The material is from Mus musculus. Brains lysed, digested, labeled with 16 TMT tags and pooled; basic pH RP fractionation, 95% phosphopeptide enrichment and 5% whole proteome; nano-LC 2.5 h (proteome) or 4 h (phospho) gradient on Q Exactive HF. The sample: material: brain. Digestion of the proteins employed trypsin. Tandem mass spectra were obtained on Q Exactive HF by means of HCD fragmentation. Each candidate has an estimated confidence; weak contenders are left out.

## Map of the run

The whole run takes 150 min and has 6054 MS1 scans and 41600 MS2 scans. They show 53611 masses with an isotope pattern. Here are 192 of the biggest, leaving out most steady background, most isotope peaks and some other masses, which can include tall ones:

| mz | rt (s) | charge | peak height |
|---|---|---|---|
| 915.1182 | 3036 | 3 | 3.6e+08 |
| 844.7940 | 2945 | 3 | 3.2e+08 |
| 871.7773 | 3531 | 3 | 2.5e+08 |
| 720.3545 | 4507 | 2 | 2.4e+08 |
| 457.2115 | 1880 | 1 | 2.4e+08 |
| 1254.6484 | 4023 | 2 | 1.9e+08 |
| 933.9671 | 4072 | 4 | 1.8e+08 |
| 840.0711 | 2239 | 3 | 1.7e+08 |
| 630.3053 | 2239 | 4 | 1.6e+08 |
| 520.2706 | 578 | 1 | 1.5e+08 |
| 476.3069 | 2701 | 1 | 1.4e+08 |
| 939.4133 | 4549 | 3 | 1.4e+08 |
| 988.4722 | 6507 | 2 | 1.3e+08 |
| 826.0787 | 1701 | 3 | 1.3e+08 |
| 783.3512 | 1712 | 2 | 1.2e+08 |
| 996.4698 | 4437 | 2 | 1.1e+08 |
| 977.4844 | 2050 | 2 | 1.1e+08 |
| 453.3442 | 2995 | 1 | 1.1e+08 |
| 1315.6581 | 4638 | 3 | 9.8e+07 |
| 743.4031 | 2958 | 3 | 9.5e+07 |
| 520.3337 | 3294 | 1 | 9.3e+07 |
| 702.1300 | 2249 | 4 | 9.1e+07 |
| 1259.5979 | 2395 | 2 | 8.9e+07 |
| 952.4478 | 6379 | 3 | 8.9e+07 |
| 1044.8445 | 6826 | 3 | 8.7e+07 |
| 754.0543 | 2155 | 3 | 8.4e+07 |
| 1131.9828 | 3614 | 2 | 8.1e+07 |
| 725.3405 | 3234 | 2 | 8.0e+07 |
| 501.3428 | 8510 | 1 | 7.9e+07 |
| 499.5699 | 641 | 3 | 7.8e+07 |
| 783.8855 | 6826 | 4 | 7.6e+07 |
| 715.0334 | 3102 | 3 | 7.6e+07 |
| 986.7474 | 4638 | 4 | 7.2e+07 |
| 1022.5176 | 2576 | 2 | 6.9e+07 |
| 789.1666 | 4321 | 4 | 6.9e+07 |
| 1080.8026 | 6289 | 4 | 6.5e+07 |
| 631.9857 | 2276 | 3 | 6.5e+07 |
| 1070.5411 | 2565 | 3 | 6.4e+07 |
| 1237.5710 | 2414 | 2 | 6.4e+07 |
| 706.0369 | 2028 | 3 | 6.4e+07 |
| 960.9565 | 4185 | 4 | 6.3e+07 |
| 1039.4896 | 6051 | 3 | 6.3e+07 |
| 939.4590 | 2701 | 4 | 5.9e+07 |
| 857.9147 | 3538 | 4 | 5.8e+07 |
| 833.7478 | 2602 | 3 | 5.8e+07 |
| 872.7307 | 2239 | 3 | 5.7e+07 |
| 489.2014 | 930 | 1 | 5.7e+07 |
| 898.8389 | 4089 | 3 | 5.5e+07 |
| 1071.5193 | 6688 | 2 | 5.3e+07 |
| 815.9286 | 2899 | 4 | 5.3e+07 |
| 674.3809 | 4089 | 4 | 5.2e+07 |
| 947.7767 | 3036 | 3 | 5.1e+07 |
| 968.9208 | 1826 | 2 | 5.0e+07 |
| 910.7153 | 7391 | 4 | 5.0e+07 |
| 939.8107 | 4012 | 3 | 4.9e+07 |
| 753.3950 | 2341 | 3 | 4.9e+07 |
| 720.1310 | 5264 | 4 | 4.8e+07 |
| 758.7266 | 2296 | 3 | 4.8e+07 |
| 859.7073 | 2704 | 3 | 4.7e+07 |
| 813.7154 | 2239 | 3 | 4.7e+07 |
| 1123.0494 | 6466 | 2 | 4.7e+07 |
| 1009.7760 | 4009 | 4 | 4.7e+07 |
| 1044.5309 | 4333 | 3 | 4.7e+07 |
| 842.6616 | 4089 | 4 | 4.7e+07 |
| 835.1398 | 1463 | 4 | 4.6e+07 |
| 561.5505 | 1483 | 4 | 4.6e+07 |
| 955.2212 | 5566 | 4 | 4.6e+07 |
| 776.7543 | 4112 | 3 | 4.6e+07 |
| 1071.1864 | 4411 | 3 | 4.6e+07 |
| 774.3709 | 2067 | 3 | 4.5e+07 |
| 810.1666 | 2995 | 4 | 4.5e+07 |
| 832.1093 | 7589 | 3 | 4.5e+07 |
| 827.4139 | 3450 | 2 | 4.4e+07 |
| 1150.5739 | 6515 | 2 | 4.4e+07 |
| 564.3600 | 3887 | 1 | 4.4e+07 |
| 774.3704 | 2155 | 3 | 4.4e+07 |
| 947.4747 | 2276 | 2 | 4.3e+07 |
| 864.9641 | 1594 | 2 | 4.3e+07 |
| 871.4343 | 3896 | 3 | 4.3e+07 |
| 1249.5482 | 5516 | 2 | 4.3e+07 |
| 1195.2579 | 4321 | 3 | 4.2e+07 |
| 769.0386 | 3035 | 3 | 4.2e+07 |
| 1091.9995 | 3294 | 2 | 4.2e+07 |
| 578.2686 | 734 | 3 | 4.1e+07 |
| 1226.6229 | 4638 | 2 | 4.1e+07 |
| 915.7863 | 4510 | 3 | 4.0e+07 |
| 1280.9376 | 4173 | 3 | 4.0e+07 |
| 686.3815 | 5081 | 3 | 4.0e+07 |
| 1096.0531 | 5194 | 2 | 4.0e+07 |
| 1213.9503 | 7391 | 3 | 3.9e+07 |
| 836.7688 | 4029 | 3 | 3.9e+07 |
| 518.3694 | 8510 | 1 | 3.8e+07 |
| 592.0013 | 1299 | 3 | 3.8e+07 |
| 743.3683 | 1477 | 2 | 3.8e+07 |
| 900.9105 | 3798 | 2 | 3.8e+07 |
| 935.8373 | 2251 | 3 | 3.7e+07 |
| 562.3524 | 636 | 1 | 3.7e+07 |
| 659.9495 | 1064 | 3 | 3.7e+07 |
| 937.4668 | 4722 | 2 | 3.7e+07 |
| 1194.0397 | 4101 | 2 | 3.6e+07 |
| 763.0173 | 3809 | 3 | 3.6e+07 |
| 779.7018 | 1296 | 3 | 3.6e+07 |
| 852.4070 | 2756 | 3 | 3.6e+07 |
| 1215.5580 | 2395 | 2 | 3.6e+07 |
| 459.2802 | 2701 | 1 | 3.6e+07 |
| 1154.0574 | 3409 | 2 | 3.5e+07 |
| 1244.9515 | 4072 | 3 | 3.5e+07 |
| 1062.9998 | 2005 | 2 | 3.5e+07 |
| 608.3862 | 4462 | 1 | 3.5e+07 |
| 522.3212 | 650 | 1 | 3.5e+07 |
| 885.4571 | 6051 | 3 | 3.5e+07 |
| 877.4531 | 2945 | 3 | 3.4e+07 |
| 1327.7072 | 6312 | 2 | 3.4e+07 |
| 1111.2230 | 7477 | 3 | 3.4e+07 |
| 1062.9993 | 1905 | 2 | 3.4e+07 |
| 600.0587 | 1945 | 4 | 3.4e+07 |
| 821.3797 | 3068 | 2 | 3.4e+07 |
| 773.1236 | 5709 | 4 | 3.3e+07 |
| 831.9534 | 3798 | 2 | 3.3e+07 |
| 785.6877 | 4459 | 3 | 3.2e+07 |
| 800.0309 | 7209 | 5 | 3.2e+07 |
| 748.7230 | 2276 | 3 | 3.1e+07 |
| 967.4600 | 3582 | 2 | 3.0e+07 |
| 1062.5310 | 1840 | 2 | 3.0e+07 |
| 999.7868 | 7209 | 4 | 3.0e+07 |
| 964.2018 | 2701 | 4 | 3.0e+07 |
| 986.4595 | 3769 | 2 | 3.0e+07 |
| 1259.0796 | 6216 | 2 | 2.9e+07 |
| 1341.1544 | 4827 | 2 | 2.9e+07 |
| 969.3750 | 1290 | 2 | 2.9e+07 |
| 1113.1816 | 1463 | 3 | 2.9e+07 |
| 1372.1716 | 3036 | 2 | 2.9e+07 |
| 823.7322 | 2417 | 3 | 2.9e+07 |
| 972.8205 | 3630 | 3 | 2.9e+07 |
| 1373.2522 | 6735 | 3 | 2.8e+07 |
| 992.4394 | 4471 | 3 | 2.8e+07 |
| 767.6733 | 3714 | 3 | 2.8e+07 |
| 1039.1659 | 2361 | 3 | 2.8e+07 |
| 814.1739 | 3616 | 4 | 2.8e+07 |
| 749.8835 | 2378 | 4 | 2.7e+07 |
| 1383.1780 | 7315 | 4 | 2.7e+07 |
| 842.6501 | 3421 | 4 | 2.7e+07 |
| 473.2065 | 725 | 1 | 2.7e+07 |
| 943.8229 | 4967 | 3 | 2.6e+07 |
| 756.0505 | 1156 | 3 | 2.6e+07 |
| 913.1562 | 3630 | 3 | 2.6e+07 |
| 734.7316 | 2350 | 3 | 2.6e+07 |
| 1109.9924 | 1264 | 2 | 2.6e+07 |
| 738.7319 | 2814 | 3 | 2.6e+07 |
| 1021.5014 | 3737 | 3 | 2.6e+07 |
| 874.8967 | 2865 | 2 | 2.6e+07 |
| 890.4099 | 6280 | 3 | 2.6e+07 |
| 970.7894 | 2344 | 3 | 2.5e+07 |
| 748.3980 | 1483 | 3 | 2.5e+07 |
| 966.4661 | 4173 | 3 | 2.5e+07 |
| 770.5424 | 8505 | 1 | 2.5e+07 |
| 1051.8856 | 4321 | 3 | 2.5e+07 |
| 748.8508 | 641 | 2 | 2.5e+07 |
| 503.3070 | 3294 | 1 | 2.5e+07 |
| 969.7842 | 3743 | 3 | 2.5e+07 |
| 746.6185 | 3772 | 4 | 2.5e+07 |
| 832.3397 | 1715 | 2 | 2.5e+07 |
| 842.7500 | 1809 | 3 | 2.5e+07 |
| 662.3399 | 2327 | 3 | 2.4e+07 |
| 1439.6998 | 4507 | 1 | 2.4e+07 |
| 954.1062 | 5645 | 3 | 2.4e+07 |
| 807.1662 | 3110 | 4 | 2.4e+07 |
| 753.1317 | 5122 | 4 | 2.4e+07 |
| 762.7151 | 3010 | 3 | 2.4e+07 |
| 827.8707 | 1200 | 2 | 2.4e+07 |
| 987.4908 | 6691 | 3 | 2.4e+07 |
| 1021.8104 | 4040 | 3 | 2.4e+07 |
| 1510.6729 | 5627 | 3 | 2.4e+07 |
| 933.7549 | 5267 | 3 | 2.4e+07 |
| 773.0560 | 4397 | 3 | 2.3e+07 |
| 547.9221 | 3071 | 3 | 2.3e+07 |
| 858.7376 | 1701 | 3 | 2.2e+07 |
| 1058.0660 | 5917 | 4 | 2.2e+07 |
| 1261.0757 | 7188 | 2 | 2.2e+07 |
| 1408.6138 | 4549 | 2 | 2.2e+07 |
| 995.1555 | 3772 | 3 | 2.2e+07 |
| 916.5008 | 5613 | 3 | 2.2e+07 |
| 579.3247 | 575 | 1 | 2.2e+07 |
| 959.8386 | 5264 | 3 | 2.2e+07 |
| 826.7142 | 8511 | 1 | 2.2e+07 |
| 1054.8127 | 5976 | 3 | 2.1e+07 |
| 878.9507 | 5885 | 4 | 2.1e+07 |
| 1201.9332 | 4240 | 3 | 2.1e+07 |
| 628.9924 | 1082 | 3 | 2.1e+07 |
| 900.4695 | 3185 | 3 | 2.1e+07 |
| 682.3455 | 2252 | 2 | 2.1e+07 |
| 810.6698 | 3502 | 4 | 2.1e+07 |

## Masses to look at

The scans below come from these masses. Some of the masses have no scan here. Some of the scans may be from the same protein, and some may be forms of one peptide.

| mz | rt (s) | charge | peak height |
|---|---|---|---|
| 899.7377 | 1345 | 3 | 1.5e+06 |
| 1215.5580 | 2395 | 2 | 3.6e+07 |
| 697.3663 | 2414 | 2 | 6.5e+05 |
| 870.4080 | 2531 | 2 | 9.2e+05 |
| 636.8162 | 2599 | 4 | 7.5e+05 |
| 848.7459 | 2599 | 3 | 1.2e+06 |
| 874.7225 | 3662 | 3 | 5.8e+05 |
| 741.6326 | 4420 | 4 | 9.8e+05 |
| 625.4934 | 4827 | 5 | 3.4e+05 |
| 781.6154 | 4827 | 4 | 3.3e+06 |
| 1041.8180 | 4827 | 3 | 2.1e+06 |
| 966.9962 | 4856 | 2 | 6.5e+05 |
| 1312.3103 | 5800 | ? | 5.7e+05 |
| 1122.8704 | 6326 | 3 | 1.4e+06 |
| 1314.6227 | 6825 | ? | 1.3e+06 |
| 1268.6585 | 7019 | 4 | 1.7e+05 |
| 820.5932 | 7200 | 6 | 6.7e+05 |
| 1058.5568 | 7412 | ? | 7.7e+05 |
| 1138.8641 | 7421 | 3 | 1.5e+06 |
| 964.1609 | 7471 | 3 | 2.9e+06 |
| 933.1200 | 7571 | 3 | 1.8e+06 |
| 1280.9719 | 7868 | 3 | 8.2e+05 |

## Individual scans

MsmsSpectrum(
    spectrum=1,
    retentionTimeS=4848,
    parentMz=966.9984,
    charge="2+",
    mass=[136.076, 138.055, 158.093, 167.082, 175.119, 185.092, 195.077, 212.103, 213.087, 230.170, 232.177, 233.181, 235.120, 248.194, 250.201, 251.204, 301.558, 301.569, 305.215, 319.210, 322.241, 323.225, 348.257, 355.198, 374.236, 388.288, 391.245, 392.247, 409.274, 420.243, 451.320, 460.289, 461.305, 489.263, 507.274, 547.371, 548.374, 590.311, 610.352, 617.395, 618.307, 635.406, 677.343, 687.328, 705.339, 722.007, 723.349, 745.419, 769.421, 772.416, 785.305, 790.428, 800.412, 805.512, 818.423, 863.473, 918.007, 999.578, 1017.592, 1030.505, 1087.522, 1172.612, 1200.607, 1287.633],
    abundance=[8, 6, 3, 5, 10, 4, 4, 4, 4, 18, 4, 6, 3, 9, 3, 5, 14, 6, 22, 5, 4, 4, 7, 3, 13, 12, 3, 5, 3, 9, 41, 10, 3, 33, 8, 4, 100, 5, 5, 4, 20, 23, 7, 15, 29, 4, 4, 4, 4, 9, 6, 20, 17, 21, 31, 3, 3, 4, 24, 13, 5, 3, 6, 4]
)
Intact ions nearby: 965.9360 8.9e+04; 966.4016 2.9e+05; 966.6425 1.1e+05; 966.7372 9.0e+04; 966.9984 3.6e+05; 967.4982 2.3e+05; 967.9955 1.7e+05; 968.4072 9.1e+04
Putative IDs: {"[TMTpro]-S[Phospho]DESLPDGLSPK[TMTpro]": "60%", "[TMTpro]-SDES[Phospho]LPDGLSPK[TMTpro]": "40%"}
The doubt is over which residue is modified.
Assignments, taking the likeliest candidate: 167.082 [internal SP-H2O], 185.092 [internal SP], 213.087 [internal PD], 305.215 [tag ion], 355.198 [internal GLSP], 451.320 [y1], 489.263 [b2-H3PO4], 548.374 [y2], 617.395 [y3-H2O], 618.307 [b3-H3PO4], 635.406 [y3], 705.339 [b4-H3PO4], 785.305 [b4-H2O], 805.512 [y5], 818.423 [b5-H3PO4], 918.007 [parent-H3PO4++], 999.578 [y7-H2O], 1017.592 [y7], 1030.505 [b7-H3PO4], 1087.522 [b8-H3PO4], 1200.607 [b9-H3PO4], 1287.633 [b10-H3PO4]

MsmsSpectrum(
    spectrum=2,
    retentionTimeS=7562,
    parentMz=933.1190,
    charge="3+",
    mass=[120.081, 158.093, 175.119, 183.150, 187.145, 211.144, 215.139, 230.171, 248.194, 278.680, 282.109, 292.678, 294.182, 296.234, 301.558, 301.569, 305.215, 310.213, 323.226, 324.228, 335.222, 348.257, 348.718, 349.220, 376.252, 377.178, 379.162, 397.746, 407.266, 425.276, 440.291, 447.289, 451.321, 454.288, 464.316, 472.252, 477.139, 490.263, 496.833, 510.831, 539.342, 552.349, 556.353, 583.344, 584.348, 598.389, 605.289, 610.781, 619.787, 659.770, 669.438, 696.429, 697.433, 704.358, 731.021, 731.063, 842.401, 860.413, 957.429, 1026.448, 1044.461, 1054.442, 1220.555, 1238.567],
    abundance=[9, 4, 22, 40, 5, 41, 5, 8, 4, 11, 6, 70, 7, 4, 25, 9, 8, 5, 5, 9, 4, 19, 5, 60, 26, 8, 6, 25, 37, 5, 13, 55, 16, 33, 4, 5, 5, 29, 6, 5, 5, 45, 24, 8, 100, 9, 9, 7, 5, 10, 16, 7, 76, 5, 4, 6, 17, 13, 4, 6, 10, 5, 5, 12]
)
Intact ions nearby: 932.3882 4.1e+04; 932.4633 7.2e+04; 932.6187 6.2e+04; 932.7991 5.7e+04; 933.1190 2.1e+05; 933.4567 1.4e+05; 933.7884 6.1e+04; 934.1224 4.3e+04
Putative IDs: {"[TMTpro]-AAHLPLLT[Phospho]IEPPSDSS[Phospho]VDLSDR": "50%", "[TMTpro]-AAHLPLLT[Phospho]IEPPSDS[Phospho]SVDLSDR": "45%"}
The doubt is over which residue is modified.
Assignments, taking the likeliest candidate: 158.093 [y1-NH3], 175.119 [y1], 183.150 [internal LP-CO], 211.144 [internal LP], 292.678 [b3++], 305.215 [tag ion], 324.228 [internal LPL], 348.257 [a1], 349.220 [b4++], 376.252 [b1], 377.178 [y3], 397.746 [b5++], 447.289 [b2], 454.288 [b6++], 472.252 [y4-H2O], 490.263 [y4], 510.831 [b7++], 552.349 [b8-H3PO4++], 556.353 [a3], 584.348 [b3], 605.289 [y5], 669.438 [a4], 697.433 [b4], 704.358 [y6], 860.413 [y8-H3PO4]

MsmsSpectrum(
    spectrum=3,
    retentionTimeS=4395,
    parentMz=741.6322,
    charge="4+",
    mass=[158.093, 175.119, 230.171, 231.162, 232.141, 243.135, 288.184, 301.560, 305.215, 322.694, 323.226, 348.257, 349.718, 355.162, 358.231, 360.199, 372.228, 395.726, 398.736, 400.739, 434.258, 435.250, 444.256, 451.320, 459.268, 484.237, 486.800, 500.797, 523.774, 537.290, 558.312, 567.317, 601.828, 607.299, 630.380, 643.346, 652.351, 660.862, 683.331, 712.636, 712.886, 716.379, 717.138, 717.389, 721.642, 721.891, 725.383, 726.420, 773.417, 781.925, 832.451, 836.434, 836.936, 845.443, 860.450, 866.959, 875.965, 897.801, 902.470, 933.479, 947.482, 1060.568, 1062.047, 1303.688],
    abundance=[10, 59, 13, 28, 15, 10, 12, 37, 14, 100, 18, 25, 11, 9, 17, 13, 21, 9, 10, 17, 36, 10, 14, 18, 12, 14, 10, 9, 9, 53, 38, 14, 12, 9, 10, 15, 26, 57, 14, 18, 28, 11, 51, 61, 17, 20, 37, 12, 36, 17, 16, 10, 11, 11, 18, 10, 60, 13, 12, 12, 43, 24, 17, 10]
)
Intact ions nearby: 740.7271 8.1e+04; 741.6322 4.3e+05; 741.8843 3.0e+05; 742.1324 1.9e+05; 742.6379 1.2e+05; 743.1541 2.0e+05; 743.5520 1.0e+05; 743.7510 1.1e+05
Putative IDs: {"[TMTpro]-RNS[Phospho]VGSLDSTIEGSVISSPRPHQR": "99%"}
Assignments: 158.093 [y1-NH3], 175.119 [y1], 231.162 [b1++], 243.135 [internal IE], 288.184 [b2++], 305.215 [tag ion], 322.694 [b3-H3PO4++], 372.228 [b4-H3PO4++], 395.726 [y6++], 400.739 [b5-H3PO4++], 444.256 [b6-H3PO4++], 484.237 [b6-H2O++], 500.797 [b7-H3PO4++], 537.290 [y4], 558.312 [b8-H3PO4++], 601.828 [b9-H3PO4++], 607.299 [b8++], 652.351 [b10-H3PO4++], 660.862 [y12++], 716.379 [y13-H2O++], 717.138 [parent-H3PO4++++], 717.389 [parent-H3PO4++++ 13C], 725.383 [y13++], 773.417 [y6-NH3], 781.925 [y14++], 832.451 [y15++], 845.443 [b14-H3PO4++], 860.450 [y7-NH3], 866.959 [y16-H2O++], 875.965 [y16++], 933.479 [y17++], 947.482 [y8-NH3], 1060.568 [y9-NH3], 1062.047 [y20++], 1303.688 [b10-H3PO4]

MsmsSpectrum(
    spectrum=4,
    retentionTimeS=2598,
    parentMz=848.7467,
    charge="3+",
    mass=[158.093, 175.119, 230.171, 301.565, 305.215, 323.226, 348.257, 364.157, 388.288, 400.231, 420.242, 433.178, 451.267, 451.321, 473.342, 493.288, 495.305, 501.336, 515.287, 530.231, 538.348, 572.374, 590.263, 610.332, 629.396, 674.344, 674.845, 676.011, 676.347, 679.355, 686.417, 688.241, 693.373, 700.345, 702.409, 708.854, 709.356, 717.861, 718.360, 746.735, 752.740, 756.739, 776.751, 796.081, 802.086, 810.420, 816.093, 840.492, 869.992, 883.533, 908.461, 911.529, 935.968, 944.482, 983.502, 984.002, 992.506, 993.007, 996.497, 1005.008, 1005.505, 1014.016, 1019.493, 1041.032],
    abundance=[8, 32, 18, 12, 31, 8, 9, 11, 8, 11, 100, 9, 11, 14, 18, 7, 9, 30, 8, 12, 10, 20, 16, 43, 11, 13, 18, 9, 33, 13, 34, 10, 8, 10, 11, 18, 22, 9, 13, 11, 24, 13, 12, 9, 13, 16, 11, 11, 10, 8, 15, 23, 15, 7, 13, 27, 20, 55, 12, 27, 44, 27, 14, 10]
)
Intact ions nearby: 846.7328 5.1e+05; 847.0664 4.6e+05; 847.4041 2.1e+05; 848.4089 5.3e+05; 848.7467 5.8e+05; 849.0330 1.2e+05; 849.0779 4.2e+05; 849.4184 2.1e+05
Putative IDs: {"[TMTpro]-DPLGARDS[Phospho]PGRESQYQNLR at M+1": "75%"}
Assignments: 158.093 [y1-NH3], 175.119 [y1], 305.215 [tag ion], 420.242 [b1], 495.305 [internal PLGAR], 515.287 [b7++], 610.332 [internal PLGARD], 674.344 [y11++], 674.845 [y11++ 13C], 676.347 [y5-NH3], 693.373 [y5], 708.854 [y12-H3PO4++], 709.356 [y12-H3PO4++ 13C], 908.461 [y7], 1019.493 [y8-H2O]

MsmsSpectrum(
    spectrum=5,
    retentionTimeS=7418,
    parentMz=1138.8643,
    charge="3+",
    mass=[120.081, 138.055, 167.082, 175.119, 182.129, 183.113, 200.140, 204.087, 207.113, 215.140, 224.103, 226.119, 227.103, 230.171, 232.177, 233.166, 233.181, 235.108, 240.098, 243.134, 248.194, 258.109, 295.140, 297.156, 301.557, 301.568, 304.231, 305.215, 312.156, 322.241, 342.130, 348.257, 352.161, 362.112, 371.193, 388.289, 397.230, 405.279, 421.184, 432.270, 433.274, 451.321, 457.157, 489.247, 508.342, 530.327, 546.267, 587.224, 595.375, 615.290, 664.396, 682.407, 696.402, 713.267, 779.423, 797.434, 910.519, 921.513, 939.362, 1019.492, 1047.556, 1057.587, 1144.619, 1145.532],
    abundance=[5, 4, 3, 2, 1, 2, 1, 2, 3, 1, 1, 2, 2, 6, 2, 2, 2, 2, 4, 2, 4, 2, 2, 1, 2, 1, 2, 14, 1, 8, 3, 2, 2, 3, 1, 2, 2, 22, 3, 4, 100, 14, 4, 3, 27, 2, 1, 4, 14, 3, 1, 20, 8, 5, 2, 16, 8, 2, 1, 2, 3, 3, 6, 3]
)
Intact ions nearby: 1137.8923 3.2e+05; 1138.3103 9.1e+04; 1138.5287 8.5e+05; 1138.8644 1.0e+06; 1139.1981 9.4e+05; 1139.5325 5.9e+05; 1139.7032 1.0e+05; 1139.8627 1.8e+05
Putative IDs: {"[TMTpro]-QPPS[Phospho]PQGS[Phospho]PEDDTLEQVSFLDSSGK[TMTpro] at M+1": "90%", "[TMTpro]-QPPS[Phospho]PQGSPEDDT[Phospho]LEQVSFLDSSGK[TMTpro] at M+1": "10%"}
The doubt is over which residue is modified.
Assignments, taking the likeliest candidate: 120.081 [imm(F)], 207.113 [internal SF-CO], 215.140 [internal TL], 226.119 [internal PQ], 227.103 [internal PE], 235.108 [internal SF], 240.098 [internal EQ-H2O], 243.134 [internal LE], 258.109 [internal EQ], 305.215 [tag ion], 342.130 [internal PED], 362.112 [internal PPS[Phospho]], 371.193 [internal LEQ], 405.279 [a1], 433.274 [b1], 451.321 [y1], 457.157 [internal PEDD], 508.342 [y2], 530.327 [b2], 587.224 [internal PPS[Phospho]PQ], 595.375 [y3], 664.396 [y4-H2O], 682.407 [y4], 696.402 [b4-H3PO4], 779.423 [y5-H2O], 797.434 [y5], 910.519 [y6], 921.513 [b6-H3PO4], 1019.492 [b6], 1057.587 [y7], 1144.619 [y8], 1145.532 [b8-H3PO4]

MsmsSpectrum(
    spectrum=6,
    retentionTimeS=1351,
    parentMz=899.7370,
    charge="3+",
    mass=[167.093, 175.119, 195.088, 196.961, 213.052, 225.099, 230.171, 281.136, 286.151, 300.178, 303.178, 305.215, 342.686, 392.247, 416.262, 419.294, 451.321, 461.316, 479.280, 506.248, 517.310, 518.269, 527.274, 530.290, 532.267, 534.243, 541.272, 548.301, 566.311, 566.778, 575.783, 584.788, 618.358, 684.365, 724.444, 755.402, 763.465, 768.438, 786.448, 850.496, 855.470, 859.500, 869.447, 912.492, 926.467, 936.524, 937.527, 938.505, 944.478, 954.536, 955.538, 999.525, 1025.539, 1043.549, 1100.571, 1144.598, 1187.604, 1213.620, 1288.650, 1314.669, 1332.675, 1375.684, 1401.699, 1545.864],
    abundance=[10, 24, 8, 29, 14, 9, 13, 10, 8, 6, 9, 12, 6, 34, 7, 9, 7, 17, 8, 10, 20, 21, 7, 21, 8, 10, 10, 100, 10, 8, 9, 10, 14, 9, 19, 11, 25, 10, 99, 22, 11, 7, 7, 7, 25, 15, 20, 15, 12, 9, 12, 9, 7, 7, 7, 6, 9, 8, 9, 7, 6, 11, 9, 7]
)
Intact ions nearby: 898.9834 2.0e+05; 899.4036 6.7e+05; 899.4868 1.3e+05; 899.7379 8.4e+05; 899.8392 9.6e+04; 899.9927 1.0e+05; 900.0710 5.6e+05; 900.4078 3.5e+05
Putative IDs: {"[TMTpro]-SSS[Phospho]PGAGGGHSTSTSTS[Phospho]PATTLQR at M+1": "90%", "[TMTpro]-SSSPGAGGGHS[Phospho]TSTSTS[Phospho]PATTLQR at M+1": "5%"}
The doubt is over which residue is modified.
Assignments, taking the likeliest candidate: 167.093 [internal GH-CO], 175.119 [y1], 195.088 [internal GH], 225.099 [internal HS], 286.151 [y2-NH3], 303.178 [y2], 305.215 [tag ion], 392.247 [b1], 416.262 [y3], 479.280 [b2], 517.310 [y4], 541.272 [b10-H3PO4++], 548.301 [b3-H3PO4], 584.788 [b11-H3PO4++], 618.358 [y5], 768.438 [y7-H2O], 786.448 [y7], 855.470 [y8-H3PO4], 944.478 [b9-H3PO4], 1043.549 [y10-H3PO4], 1144.598 [y11-H3PO4], 1332.675 [y13-H3PO4]

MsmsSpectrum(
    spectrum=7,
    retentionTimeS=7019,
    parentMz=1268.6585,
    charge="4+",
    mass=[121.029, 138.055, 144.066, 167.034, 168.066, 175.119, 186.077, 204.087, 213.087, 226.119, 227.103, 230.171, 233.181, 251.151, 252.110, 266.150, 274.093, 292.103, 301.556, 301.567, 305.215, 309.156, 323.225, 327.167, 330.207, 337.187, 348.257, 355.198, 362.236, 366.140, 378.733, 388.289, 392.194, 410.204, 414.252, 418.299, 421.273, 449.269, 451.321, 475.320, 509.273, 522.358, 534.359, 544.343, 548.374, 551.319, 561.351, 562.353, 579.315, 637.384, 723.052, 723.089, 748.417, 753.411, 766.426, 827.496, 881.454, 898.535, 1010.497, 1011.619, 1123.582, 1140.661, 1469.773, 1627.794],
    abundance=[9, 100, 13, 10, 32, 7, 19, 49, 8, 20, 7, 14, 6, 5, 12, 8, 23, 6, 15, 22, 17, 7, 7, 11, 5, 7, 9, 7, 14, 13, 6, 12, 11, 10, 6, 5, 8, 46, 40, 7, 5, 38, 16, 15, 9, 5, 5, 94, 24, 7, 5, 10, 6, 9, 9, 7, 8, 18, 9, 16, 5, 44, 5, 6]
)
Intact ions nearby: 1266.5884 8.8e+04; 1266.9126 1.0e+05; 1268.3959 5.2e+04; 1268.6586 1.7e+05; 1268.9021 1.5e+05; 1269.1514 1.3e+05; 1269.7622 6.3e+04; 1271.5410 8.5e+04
Putative IDs: {"[TMTpro]-GSLPPAALEPQTTVIHNPVDGIK[TMTpro]ES[Phospho]SDSTNTTIEDEDAK[TMTpro] at M+2": "20%", "[TMTpro]-GSLPPAALEPQTT[Phospho]VIHNPVDGIK[TMTpro]ESSDSTNTTIEDEDAK[TMTpro] at M+2": "15%", "[TMTpro]-GSLPPAALEPQT[Phospho]TVIHNPVDGIK[TMTpro]ESSDSTNTTIEDEDAK[TMTpro] at M+2": "15%", "[TMTpro]-GSLPPAALEPQTTVIHNPVDGIK[TMTpro]ESS[Phospho]DSTNTTIEDEDAK[TMTpro] at M+2": "15%"}
The doubt is over which residue is modified.
Assignments, taking the likeliest candidate: 226.119 [internal PQ], 227.103 [internal EP], 251.151 [internal IH], 252.110 [internal HN], 266.150 [internal PPA], 305.215 [tag ion], 309.156 [internal PQT-H2O], 327.167 [internal PQT], 337.187 [internal PPAA], 362.236 [b1], 421.273 [a2], 449.269 [b2], 451.321 [y1], 522.358 [y2], 534.359 [a3], 544.343 [b3-H2O], 562.353 [b3], 579.315 [internal PPAALE], 637.384 [y3], 748.417 [y4-H2O], 766.426 [y4], 827.496 [b6], 881.454 [y5], 898.535 [b7], 1010.497 [y6], 1011.619 [b8], 1123.582 [y7], 1140.661 [b9], 1627.794 [y12]

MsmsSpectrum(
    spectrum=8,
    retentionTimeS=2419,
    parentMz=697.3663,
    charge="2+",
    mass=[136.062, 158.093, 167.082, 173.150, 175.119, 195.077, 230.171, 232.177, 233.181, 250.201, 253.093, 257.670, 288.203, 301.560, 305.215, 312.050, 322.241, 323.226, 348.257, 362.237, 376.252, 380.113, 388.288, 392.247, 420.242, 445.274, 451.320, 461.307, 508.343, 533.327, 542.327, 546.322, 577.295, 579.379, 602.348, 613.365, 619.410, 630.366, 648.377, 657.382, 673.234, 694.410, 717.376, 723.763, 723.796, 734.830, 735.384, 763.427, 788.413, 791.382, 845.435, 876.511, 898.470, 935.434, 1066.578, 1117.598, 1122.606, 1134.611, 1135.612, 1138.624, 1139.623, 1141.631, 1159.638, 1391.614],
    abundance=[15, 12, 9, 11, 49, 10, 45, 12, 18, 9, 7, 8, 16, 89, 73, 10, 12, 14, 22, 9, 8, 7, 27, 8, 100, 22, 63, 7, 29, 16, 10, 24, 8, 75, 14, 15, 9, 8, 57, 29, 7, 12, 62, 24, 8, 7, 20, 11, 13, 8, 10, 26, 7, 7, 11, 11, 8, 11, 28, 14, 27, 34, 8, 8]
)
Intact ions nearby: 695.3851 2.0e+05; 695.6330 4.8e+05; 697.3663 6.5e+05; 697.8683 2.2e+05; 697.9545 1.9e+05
Putative IDs: {"[TMTpro]-DLS[Phospho]DAGK[TMTpro]": "99%"}
Assignments: 305.215 [tag ion], 392.247 [a1], 420.242 [b1], 451.320 [y1], 508.343 [y2], 533.327 [b2], 579.379 [y3], 602.348 [b3-H3PO4], 648.377 [parent-H3PO4++], 694.410 [y4], 717.376 [b4-H3PO4], 763.427 [y5-H3PO4], 788.413 [b5-H3PO4], 845.435 [b6-H3PO4], 876.511 [y6-H3PO4]

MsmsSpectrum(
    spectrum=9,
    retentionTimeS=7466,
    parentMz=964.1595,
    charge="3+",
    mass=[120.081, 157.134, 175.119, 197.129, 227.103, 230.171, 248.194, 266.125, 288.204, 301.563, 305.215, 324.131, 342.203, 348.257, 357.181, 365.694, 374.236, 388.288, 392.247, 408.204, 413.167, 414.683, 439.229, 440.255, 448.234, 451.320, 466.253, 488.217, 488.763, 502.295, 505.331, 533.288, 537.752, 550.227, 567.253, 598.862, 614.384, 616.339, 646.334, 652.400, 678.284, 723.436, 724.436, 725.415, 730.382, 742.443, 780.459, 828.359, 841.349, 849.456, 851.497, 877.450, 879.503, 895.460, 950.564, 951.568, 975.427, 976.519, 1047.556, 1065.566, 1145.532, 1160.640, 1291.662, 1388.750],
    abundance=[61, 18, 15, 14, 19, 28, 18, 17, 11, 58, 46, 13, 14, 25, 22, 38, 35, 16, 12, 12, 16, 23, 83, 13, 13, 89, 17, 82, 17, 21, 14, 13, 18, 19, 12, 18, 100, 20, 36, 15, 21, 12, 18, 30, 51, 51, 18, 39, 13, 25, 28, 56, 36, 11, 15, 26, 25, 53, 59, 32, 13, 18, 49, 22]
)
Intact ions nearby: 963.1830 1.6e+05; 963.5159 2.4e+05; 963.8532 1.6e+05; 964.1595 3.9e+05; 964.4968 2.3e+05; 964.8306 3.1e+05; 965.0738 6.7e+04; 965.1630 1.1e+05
Putative IDs: {"[TMTpro]-S[Phospho]QNNFVAILDLPEGEHQYK[TMTpro]": "99%"}
Assignments: 120.081 [imm(F)], 227.103 [internal PE], 266.125 [internal HQ], 305.215 [tag ion], 324.131 [internal GEH], 342.203 [internal ILD], 413.167 [internal PEGE], 440.255 [y4++], 451.320 [y1], 502.295 [b2-H3PO4], 533.288 [y6++], 550.227 [internal PEGEH], 614.384 [y2], 616.339 [b3-H3PO4], 646.334 [y8++], 678.284 [internal PEGEHQ], 724.436 [y3-H2O], 725.415 [y3-NH3], 730.382 [b4-H3PO4], 742.443 [y3], 828.359 [b4], 877.450 [b5-H3PO4], 879.503 [y4], 975.427 [b5], 976.519 [b6-H3PO4], 1047.556 [b7-H3PO4], 1065.566 [y6], 1145.532 [b7], 1160.640 [b8-H3PO4], 1291.662 [y8], 1388.750 [b10-H3PO4]

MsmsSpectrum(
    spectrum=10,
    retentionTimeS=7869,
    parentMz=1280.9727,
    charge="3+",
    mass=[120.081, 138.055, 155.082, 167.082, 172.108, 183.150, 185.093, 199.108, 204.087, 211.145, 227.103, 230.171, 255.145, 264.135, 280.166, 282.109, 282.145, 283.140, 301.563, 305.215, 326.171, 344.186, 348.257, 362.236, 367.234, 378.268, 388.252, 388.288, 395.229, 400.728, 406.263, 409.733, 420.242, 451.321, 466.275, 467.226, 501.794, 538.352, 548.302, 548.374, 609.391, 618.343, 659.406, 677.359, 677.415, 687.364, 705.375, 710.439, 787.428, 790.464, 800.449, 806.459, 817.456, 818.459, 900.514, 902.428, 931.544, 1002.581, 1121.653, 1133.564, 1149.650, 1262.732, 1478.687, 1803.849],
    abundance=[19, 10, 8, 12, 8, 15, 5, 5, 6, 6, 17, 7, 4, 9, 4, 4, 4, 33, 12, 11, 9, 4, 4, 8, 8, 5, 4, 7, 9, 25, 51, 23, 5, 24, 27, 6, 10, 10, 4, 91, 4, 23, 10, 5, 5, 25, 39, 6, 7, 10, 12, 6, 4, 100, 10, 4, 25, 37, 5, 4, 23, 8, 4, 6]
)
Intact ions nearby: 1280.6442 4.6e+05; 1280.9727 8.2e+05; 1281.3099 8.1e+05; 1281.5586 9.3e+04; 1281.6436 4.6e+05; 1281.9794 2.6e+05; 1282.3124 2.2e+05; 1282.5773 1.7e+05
Putative IDs: {"[TMTpro]-TPDSLIAFIPGQPSPIPEVSEES[Phospho]EEEEPK[TMTpro] at M+1": "80%", "[TMTpro]-TPDSLIAFIPGQPSPIPEVS[Phospho]EESEEEEPK[TMTpro] at M+1": "15%"}
The doubt is over which residue is modified.
Assignments, taking the likeliest candidate: 120.081 [imm(F)], 155.082 [internal PG], 167.082 [internal PS-H2O], 183.150 [internal IP-CO], 185.093 [internal PS], 199.108 [internal PE-CO], 211.145 [internal IP], 227.103 [internal PE], 264.135 [internal PSP-H2O], 282.145 [internal PSP], 283.140 [internal PGQ], 305.215 [tag ion], 326.171 [internal PEV], 378.268 [a1], 395.229 [internal PSPI], 406.263 [b1], 451.321 [y1], 467.226 [internal PGQPS], 548.374 [y2], 618.343 [b3], 659.406 [y3-H2O], 677.415 [y3], 687.364 [b4-H2O], 705.375 [b4], 790.464 [a5], 800.449 [b5-H2O], 806.459 [y4], 818.459 [b5], 902.428 [y13-H3PO4++], 931.544 [b6], 1002.581 [b7], 1121.653 [a8], 1133.564 [y7-H3PO4], 1149.650 [b8], 1262.732 [b9], 1478.687 [y10-H3PO4], 1803.849 [y13-H3PO4]

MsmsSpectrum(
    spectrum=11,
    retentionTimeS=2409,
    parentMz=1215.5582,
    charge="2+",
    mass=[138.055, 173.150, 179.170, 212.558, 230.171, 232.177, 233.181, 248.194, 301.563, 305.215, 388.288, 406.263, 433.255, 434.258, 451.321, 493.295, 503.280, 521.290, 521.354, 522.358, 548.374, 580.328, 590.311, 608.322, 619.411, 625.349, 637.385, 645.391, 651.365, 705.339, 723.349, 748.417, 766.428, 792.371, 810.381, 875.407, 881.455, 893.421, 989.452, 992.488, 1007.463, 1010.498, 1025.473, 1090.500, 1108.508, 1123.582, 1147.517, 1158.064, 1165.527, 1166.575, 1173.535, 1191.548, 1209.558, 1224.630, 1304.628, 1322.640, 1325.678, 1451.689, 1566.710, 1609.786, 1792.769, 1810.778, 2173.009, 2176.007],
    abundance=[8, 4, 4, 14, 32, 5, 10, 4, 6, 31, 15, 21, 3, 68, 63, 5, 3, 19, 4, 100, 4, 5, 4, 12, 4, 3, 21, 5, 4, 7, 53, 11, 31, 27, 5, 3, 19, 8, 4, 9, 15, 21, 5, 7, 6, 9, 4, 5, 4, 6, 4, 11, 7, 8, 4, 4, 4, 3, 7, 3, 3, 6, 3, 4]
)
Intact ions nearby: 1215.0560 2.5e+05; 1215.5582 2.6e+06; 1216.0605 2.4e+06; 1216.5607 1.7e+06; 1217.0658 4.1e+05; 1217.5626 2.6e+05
Putative IDs: {"[TMTpro]-ESSDST[Phospho]NTTIEDEDAK[TMTpro]": "65%", "[TMTpro]-ESSDSTNT[Phospho]TIEDEDAK[TMTpro]": "30%"}
The doubt is over which residue is modified.
Assignments, taking the likeliest candidate: 305.215 [tag ion], 406.263 [a1], 434.258 [b1], 451.321 [y1], 493.295 [a2], 503.280 [b2-H2O], 521.290 [b2], 522.358 [y2], 580.328 [a3], 590.311 [b3-H2O], 608.322 [b3], 637.385 [y3], 705.339 [b4-H2O], 723.349 [b4], 748.417 [y4-H2O], 766.428 [y4], 792.371 [b5-H2O], 810.381 [b5], 881.455 [y5], 893.421 [b6-H3PO4], 992.488 [y6-H2O], 1007.463 [b7-H3PO4], 1010.498 [y6], 1108.508 [b8-H3PO4], 1123.582 [y7], 1166.575 [parent-H3PO4++], 1209.558 [b9-H3PO4], 1224.630 [y8], 1322.640 [b10-H3PO4], 1325.678 [y9], 1451.689 [b11-H3PO4], 1566.710 [b12-H3PO4], 1609.786 [y12-H3PO4], 1810.778 [b14-H3PO4]

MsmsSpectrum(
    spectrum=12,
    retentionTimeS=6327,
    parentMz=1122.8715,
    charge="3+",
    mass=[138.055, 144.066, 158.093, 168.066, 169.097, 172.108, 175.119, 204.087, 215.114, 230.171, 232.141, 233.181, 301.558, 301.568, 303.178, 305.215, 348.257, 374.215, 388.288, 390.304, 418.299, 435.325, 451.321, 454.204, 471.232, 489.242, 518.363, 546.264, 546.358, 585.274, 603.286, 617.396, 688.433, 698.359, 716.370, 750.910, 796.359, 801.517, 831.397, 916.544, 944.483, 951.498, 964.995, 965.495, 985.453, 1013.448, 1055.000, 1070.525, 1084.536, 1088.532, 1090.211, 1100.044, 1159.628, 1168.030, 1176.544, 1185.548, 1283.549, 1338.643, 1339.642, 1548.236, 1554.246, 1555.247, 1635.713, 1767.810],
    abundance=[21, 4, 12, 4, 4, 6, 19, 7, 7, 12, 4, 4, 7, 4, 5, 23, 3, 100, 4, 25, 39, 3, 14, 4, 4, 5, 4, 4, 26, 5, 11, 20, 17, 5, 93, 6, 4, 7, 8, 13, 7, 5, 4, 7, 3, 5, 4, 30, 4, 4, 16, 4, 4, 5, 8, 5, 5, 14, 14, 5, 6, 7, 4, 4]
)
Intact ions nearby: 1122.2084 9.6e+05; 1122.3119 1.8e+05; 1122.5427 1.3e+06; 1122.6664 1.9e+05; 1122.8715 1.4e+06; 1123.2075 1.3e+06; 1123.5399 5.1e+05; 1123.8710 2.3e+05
Putative IDs: {"[TMTpro]-LQAALDNEAGGRPAMEPGN[Deamidated]GS[Phospho]LDLGGDAAGR at M+1": "90%"}
Assignments: 158.093 [y1-NH3], 169.097 [internal PA], 175.119 [y1], 215.114 [y2-NH3], 232.141 [y2], 303.178 [y3], 305.215 [tag ion], 374.215 [y4], 390.304 [a1], 418.299 [b1], 471.232 [y5-H2O], 489.242 [y5], 518.363 [a2], 546.264 [y6], 546.358 [b2], 585.274 [y7-H2O], 603.286 [y7], 617.396 [b3], 688.433 [b4], 698.359 [y8-H2O], 716.370 [y8], 750.910 [b12++], 801.517 [b5], 831.397 [y9], 916.544 [b6], 944.483 [y10], 964.995 [b16++], 965.495 [b16++ 13C], 1055.000 [y23-H3PO4++], 1070.525 [y12-H3PO4], 1159.628 [b8], 1176.544 [y25-H3PO4++], 1185.548 [y13-H3PO4], 1767.810 [y19-H3PO4]

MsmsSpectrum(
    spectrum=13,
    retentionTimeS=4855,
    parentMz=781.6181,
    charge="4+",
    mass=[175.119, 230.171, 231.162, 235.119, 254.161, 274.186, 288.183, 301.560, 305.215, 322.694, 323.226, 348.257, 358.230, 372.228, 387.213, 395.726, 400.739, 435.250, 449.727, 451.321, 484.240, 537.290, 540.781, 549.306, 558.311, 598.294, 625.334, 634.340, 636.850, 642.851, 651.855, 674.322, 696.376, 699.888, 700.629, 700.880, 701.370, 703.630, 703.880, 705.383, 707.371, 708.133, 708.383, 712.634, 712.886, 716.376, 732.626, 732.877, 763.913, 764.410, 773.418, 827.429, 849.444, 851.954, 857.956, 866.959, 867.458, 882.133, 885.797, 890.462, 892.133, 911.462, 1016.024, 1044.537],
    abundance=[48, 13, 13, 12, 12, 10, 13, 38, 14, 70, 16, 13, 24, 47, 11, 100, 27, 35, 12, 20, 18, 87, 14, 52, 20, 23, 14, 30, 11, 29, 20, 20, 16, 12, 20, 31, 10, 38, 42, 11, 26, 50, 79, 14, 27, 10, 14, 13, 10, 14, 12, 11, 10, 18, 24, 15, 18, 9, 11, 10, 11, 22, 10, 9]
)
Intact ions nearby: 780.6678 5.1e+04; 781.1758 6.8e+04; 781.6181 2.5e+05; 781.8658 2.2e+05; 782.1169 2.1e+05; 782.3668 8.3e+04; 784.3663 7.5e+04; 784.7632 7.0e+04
Relative to scan 3, this peptide measures about 159.94 Da heavier. Recurring here: that scan's b1++, b2++, y1, y4 and y6++.
Putative IDs: {"[TMTpro]-RNS[Phospho]VGS[Phospho]LDSTIEGSVISS[Phospho]PRPHQR": "85%", "[TMTpro]-RNS[Phospho]VGS[Phospho]LDSTIEGS[Phospho]VISSPRPHQR": "5%", "[TMTpro]-RNS[Phospho]VGS[Phospho]LDSTIEGSVIS[Phospho]SPRPHQR": "5%"}
The doubt is over which residue is modified.
Assignments, taking the likeliest candidate: 175.119 [y1], 231.162 [b1++], 288.183 [b2++], 305.215 [tag ion], 322.694 [b3-H3PO4++], 372.228 [b4-H3PO4++], 387.213 [y6-NH3++], 395.726 [y6++], 400.739 [b5-H3PO4++], 449.727 [b5++], 484.240 [b6-H3PO4++], 537.290 [y4], 540.781 [b7-H3PO4++], 598.294 [b8-H3PO4++], 651.855 [y12-H3PO4++], 716.376 [y13-H3PO4++], 773.418 [y6-NH3], 866.959 [y16-H3PO4++], 867.458 [y16-H3PO4++ 13C]

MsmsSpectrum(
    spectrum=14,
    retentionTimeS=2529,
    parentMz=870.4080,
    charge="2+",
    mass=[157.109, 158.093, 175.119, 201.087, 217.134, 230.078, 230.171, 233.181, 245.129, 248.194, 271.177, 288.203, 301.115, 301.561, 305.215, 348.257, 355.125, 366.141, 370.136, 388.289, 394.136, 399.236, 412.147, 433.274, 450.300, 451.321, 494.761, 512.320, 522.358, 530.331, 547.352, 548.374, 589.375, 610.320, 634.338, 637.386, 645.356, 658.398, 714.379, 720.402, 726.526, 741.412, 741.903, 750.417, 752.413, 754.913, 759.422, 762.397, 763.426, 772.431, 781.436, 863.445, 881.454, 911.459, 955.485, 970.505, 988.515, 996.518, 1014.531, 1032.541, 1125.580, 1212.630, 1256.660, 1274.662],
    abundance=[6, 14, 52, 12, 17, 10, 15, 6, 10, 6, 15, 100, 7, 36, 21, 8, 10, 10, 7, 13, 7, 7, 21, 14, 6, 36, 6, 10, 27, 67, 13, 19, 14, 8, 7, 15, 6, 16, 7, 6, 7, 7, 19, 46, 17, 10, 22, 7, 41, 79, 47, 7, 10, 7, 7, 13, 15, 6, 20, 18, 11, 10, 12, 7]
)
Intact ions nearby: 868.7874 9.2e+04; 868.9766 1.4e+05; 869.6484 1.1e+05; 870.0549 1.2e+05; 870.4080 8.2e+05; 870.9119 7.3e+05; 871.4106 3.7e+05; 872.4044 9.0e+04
Putative IDs: {"[TMTpro]-QRS[Phospho]ATS[Phospho]DLELR": "75%", "[TMTpro]-QRSAT[Phospho]S[Phospho]DLELR": "20%"}
The doubt is over which residue is modified.
Assignments, taking the likeliest candidate: 157.109 [y1-H2O], 158.093 [y1-NH3], 175.119 [y1], 271.177 [y2-NH3], 288.203 [y2], 305.215 [tag ion], 399.236 [y3-H2O], 433.274 [b1], 512.320 [y4-H2O], 530.331 [y4], 589.375 [b2], 645.356 [y5], 658.398 [b3-H3PO4], 714.379 [y6-H3PO4]

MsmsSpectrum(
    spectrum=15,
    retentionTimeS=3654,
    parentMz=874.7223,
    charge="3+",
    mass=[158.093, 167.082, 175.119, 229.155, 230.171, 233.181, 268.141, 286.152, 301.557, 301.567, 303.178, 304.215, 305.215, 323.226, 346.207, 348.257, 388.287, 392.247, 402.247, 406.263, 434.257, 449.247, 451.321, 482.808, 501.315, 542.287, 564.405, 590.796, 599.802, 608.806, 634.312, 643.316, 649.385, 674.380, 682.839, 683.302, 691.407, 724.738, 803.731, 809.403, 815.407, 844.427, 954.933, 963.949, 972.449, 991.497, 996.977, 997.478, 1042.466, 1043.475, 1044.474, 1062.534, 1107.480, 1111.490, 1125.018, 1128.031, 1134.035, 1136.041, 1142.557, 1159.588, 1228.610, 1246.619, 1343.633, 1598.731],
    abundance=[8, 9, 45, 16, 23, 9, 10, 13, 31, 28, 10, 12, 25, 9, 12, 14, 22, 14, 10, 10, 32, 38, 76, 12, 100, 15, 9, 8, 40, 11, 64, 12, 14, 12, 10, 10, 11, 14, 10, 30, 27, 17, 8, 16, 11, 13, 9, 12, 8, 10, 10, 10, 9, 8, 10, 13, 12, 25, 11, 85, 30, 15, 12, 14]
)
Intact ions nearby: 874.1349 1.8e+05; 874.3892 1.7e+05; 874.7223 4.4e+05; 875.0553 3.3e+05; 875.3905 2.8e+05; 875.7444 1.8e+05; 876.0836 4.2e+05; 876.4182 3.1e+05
Putative IDs: {"[TMTpro]-ETRHS[Phospho]WDS[Phospho]PAFNNDVVQR": "99%"}
Assignments: 158.093 [y1-NH3], 175.119 [y1], 286.152 [y2-NH3], 303.178 [y2], 305.215 [tag ion], 346.207 [b3++], 402.247 [y3], 406.263 [a1], 434.257 [b1], 449.247 [b5-H3PO4++], 501.315 [y4], 542.287 [b6-H3PO4++], 599.802 [b7-H3PO4++], 674.380 [b3-NH3], 683.302 [b8-H3PO4++], 691.407 [b3], 844.427 [y7], 991.497 [y8], 1062.534 [y9], 1142.557 [y10-NH3], 1159.588 [y10], 1228.610 [y11-H3PO4], 1343.633 [y12-H3PO4]

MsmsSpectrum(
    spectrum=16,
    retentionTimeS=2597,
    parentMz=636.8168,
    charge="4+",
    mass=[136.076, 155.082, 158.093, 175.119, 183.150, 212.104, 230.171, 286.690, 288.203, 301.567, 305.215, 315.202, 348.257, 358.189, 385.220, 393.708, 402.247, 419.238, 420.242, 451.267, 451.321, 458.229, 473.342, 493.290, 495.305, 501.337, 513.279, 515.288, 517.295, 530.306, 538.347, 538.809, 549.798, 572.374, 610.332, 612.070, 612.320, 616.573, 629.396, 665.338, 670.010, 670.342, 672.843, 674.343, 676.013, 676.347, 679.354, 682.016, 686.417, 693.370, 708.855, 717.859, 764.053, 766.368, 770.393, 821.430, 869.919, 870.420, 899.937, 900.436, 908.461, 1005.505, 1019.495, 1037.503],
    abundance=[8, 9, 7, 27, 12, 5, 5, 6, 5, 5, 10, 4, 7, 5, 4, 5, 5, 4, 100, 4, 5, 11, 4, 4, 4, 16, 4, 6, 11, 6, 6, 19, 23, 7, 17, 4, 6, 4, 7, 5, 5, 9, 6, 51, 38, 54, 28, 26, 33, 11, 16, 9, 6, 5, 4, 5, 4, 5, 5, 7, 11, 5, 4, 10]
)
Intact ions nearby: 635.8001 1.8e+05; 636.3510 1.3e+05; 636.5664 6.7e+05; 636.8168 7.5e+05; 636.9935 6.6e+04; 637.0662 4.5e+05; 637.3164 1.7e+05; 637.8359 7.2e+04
Putative IDs: {"[TMTpro]-DPLGARDS[Phospho]PGRESQYQNLR at M+1": "99%"}
Assignments: 136.076 [imm(Y)], 155.082 [internal PG], 158.093 [y1-NH3], 175.119 [y1], 288.203 [y2], 305.215 [tag ion], 385.220 [y3-NH3], 402.247 [y3], 420.242 [b1], 495.305 [internal PLGAR], 513.279 [y4-NH3], 515.288 [b7++], 517.295 [b2], 530.306 [y4], 549.798 [b8-H3PO4++], 610.332 [internal PLGARD], 612.070 [parent-H3PO4++++], 612.320 [parent-H3PO4++++ 13C], 665.338 [y11-H2O++], 674.343 [y11++], 676.347 [y5-NH3], 693.370 [y5], 708.855 [y12-H3PO4++], 766.368 [y13-H3PO4++], 821.430 [y6], 908.461 [y7], 1019.495 [y8-H2O], 1037.503 [y8]

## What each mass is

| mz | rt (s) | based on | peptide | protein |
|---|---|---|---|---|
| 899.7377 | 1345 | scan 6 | [TMTpro]-SSS[Phospho]PGAGGGHSTSTSTS[Phospho]PATTLQR at M+1 (site uncertain) | Iqsec2 |
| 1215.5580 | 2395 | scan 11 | [TMTpro]-ESSDST[Phospho]NTTIEDEDAK[TMTpro] (site uncertain) | Camk2b |
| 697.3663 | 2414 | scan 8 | [TMTpro]-DLS[Phospho]DAGK[TMTpro] | Iqsec2 |
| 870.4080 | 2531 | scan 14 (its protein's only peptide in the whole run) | [TMTpro]-QRS[Phospho]ATS[Phospho]DLELR (site uncertain) | Speg (rests on one peptide) |
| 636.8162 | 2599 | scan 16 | [TMTpro]-DPLGARDS[Phospho]PGRESQYQNLR at M+1 | Iqsec2 |
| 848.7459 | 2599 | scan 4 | [TMTpro]-DPLGARDS[Phospho]PGRESQYQNLR at M+1 (uncertain) | Iqsec2, if the peptide is right |
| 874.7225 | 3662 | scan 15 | [TMTpro]-ETRHS[Phospho]WDS[Phospho]PAFNNDVVQR | Iqsec2 |
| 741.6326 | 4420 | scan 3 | [TMTpro]-RNS[Phospho]VGSLDSTIEGSVISSPRPHQR | Iqsec2 |
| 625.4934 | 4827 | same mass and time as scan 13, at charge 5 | [TMTpro]-RNS[Phospho]VGS[Phospho]LDSTIEGSVISS[Phospho]PRPHQR (site uncertain) | Iqsec2 |
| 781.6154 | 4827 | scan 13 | [TMTpro]-RNS[Phospho]VGS[Phospho]LDSTIEGSVISS[Phospho]PRPHQR (site uncertain) | Iqsec2 |
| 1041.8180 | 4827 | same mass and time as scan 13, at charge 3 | [TMTpro]-RNS[Phospho]VGS[Phospho]LDSTIEGSVISS[Phospho]PRPHQR (site uncertain) | Iqsec2 |
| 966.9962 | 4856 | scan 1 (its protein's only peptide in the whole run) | [TMTpro]-S[Phospho]DESLPDGLSPK[TMTpro] (site uncertain) | Rnf214 (rests on one peptide) |
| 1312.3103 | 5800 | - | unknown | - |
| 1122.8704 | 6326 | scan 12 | [TMTpro]-LQAALDNEAGGRPAMEPGN[Deamidated]GS[Phospho]LDLGGDAAGR at M+1 | Hnrnpu |
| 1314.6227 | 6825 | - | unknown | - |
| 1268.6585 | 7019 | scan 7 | [TMTpro]-GSLPPAALEPQTTVIHNPVDGIK[TMTpro]ES[Phospho]SDSTNTTIEDEDAK[TMTpro] at M+2 (only a guess) | Camk2b, if the peptide is right |
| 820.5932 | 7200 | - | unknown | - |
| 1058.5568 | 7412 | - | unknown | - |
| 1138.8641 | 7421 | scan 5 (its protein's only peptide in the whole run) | [TMTpro]-QPPS[Phospho]PQGS[Phospho]PEDDTLEQVSFLDSSGK[TMTpro] at M+1 (site uncertain) | Ank3 (rests on one peptide) |
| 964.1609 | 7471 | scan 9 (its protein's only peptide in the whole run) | [TMTpro]-S[Phospho]QNNFVAILDLPEGEHQYK[TMTpro] | Prkab1 (rests on one peptide) |
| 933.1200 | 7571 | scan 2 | [TMTpro]-AAHLPLLT[Phospho]IEPPSDSS[Phospho]VDLSDR (site uncertain) | Iqsec2 |
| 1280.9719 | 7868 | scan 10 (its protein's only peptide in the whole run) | [TMTpro]-TPDSLIAFIPGQPSPIPEVSEES[Phospho]EEEEPK[TMTpro] at M+1 (site uncertain) | Ank3 (rests on one peptide) |

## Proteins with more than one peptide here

- Scans 2, 3, 6, 8, 13, 15 and 16: 6 peptides of IQ motif and SEC7 domain-containing protein 2 (Iqsec2, Q5DU25). These scans cover residues 75-93, 212-235, 578-599, 727-744, 1136-1142 and 1146-1169 of its 1478 residues. Scan 4 may belong here too.
- Scans 5 and 10: 2 peptides of 480-kDa ankyrinG (Ank3, W6PPR4). These scans cover residues 3120-3144 and 3165-3193 of its 4332 residues.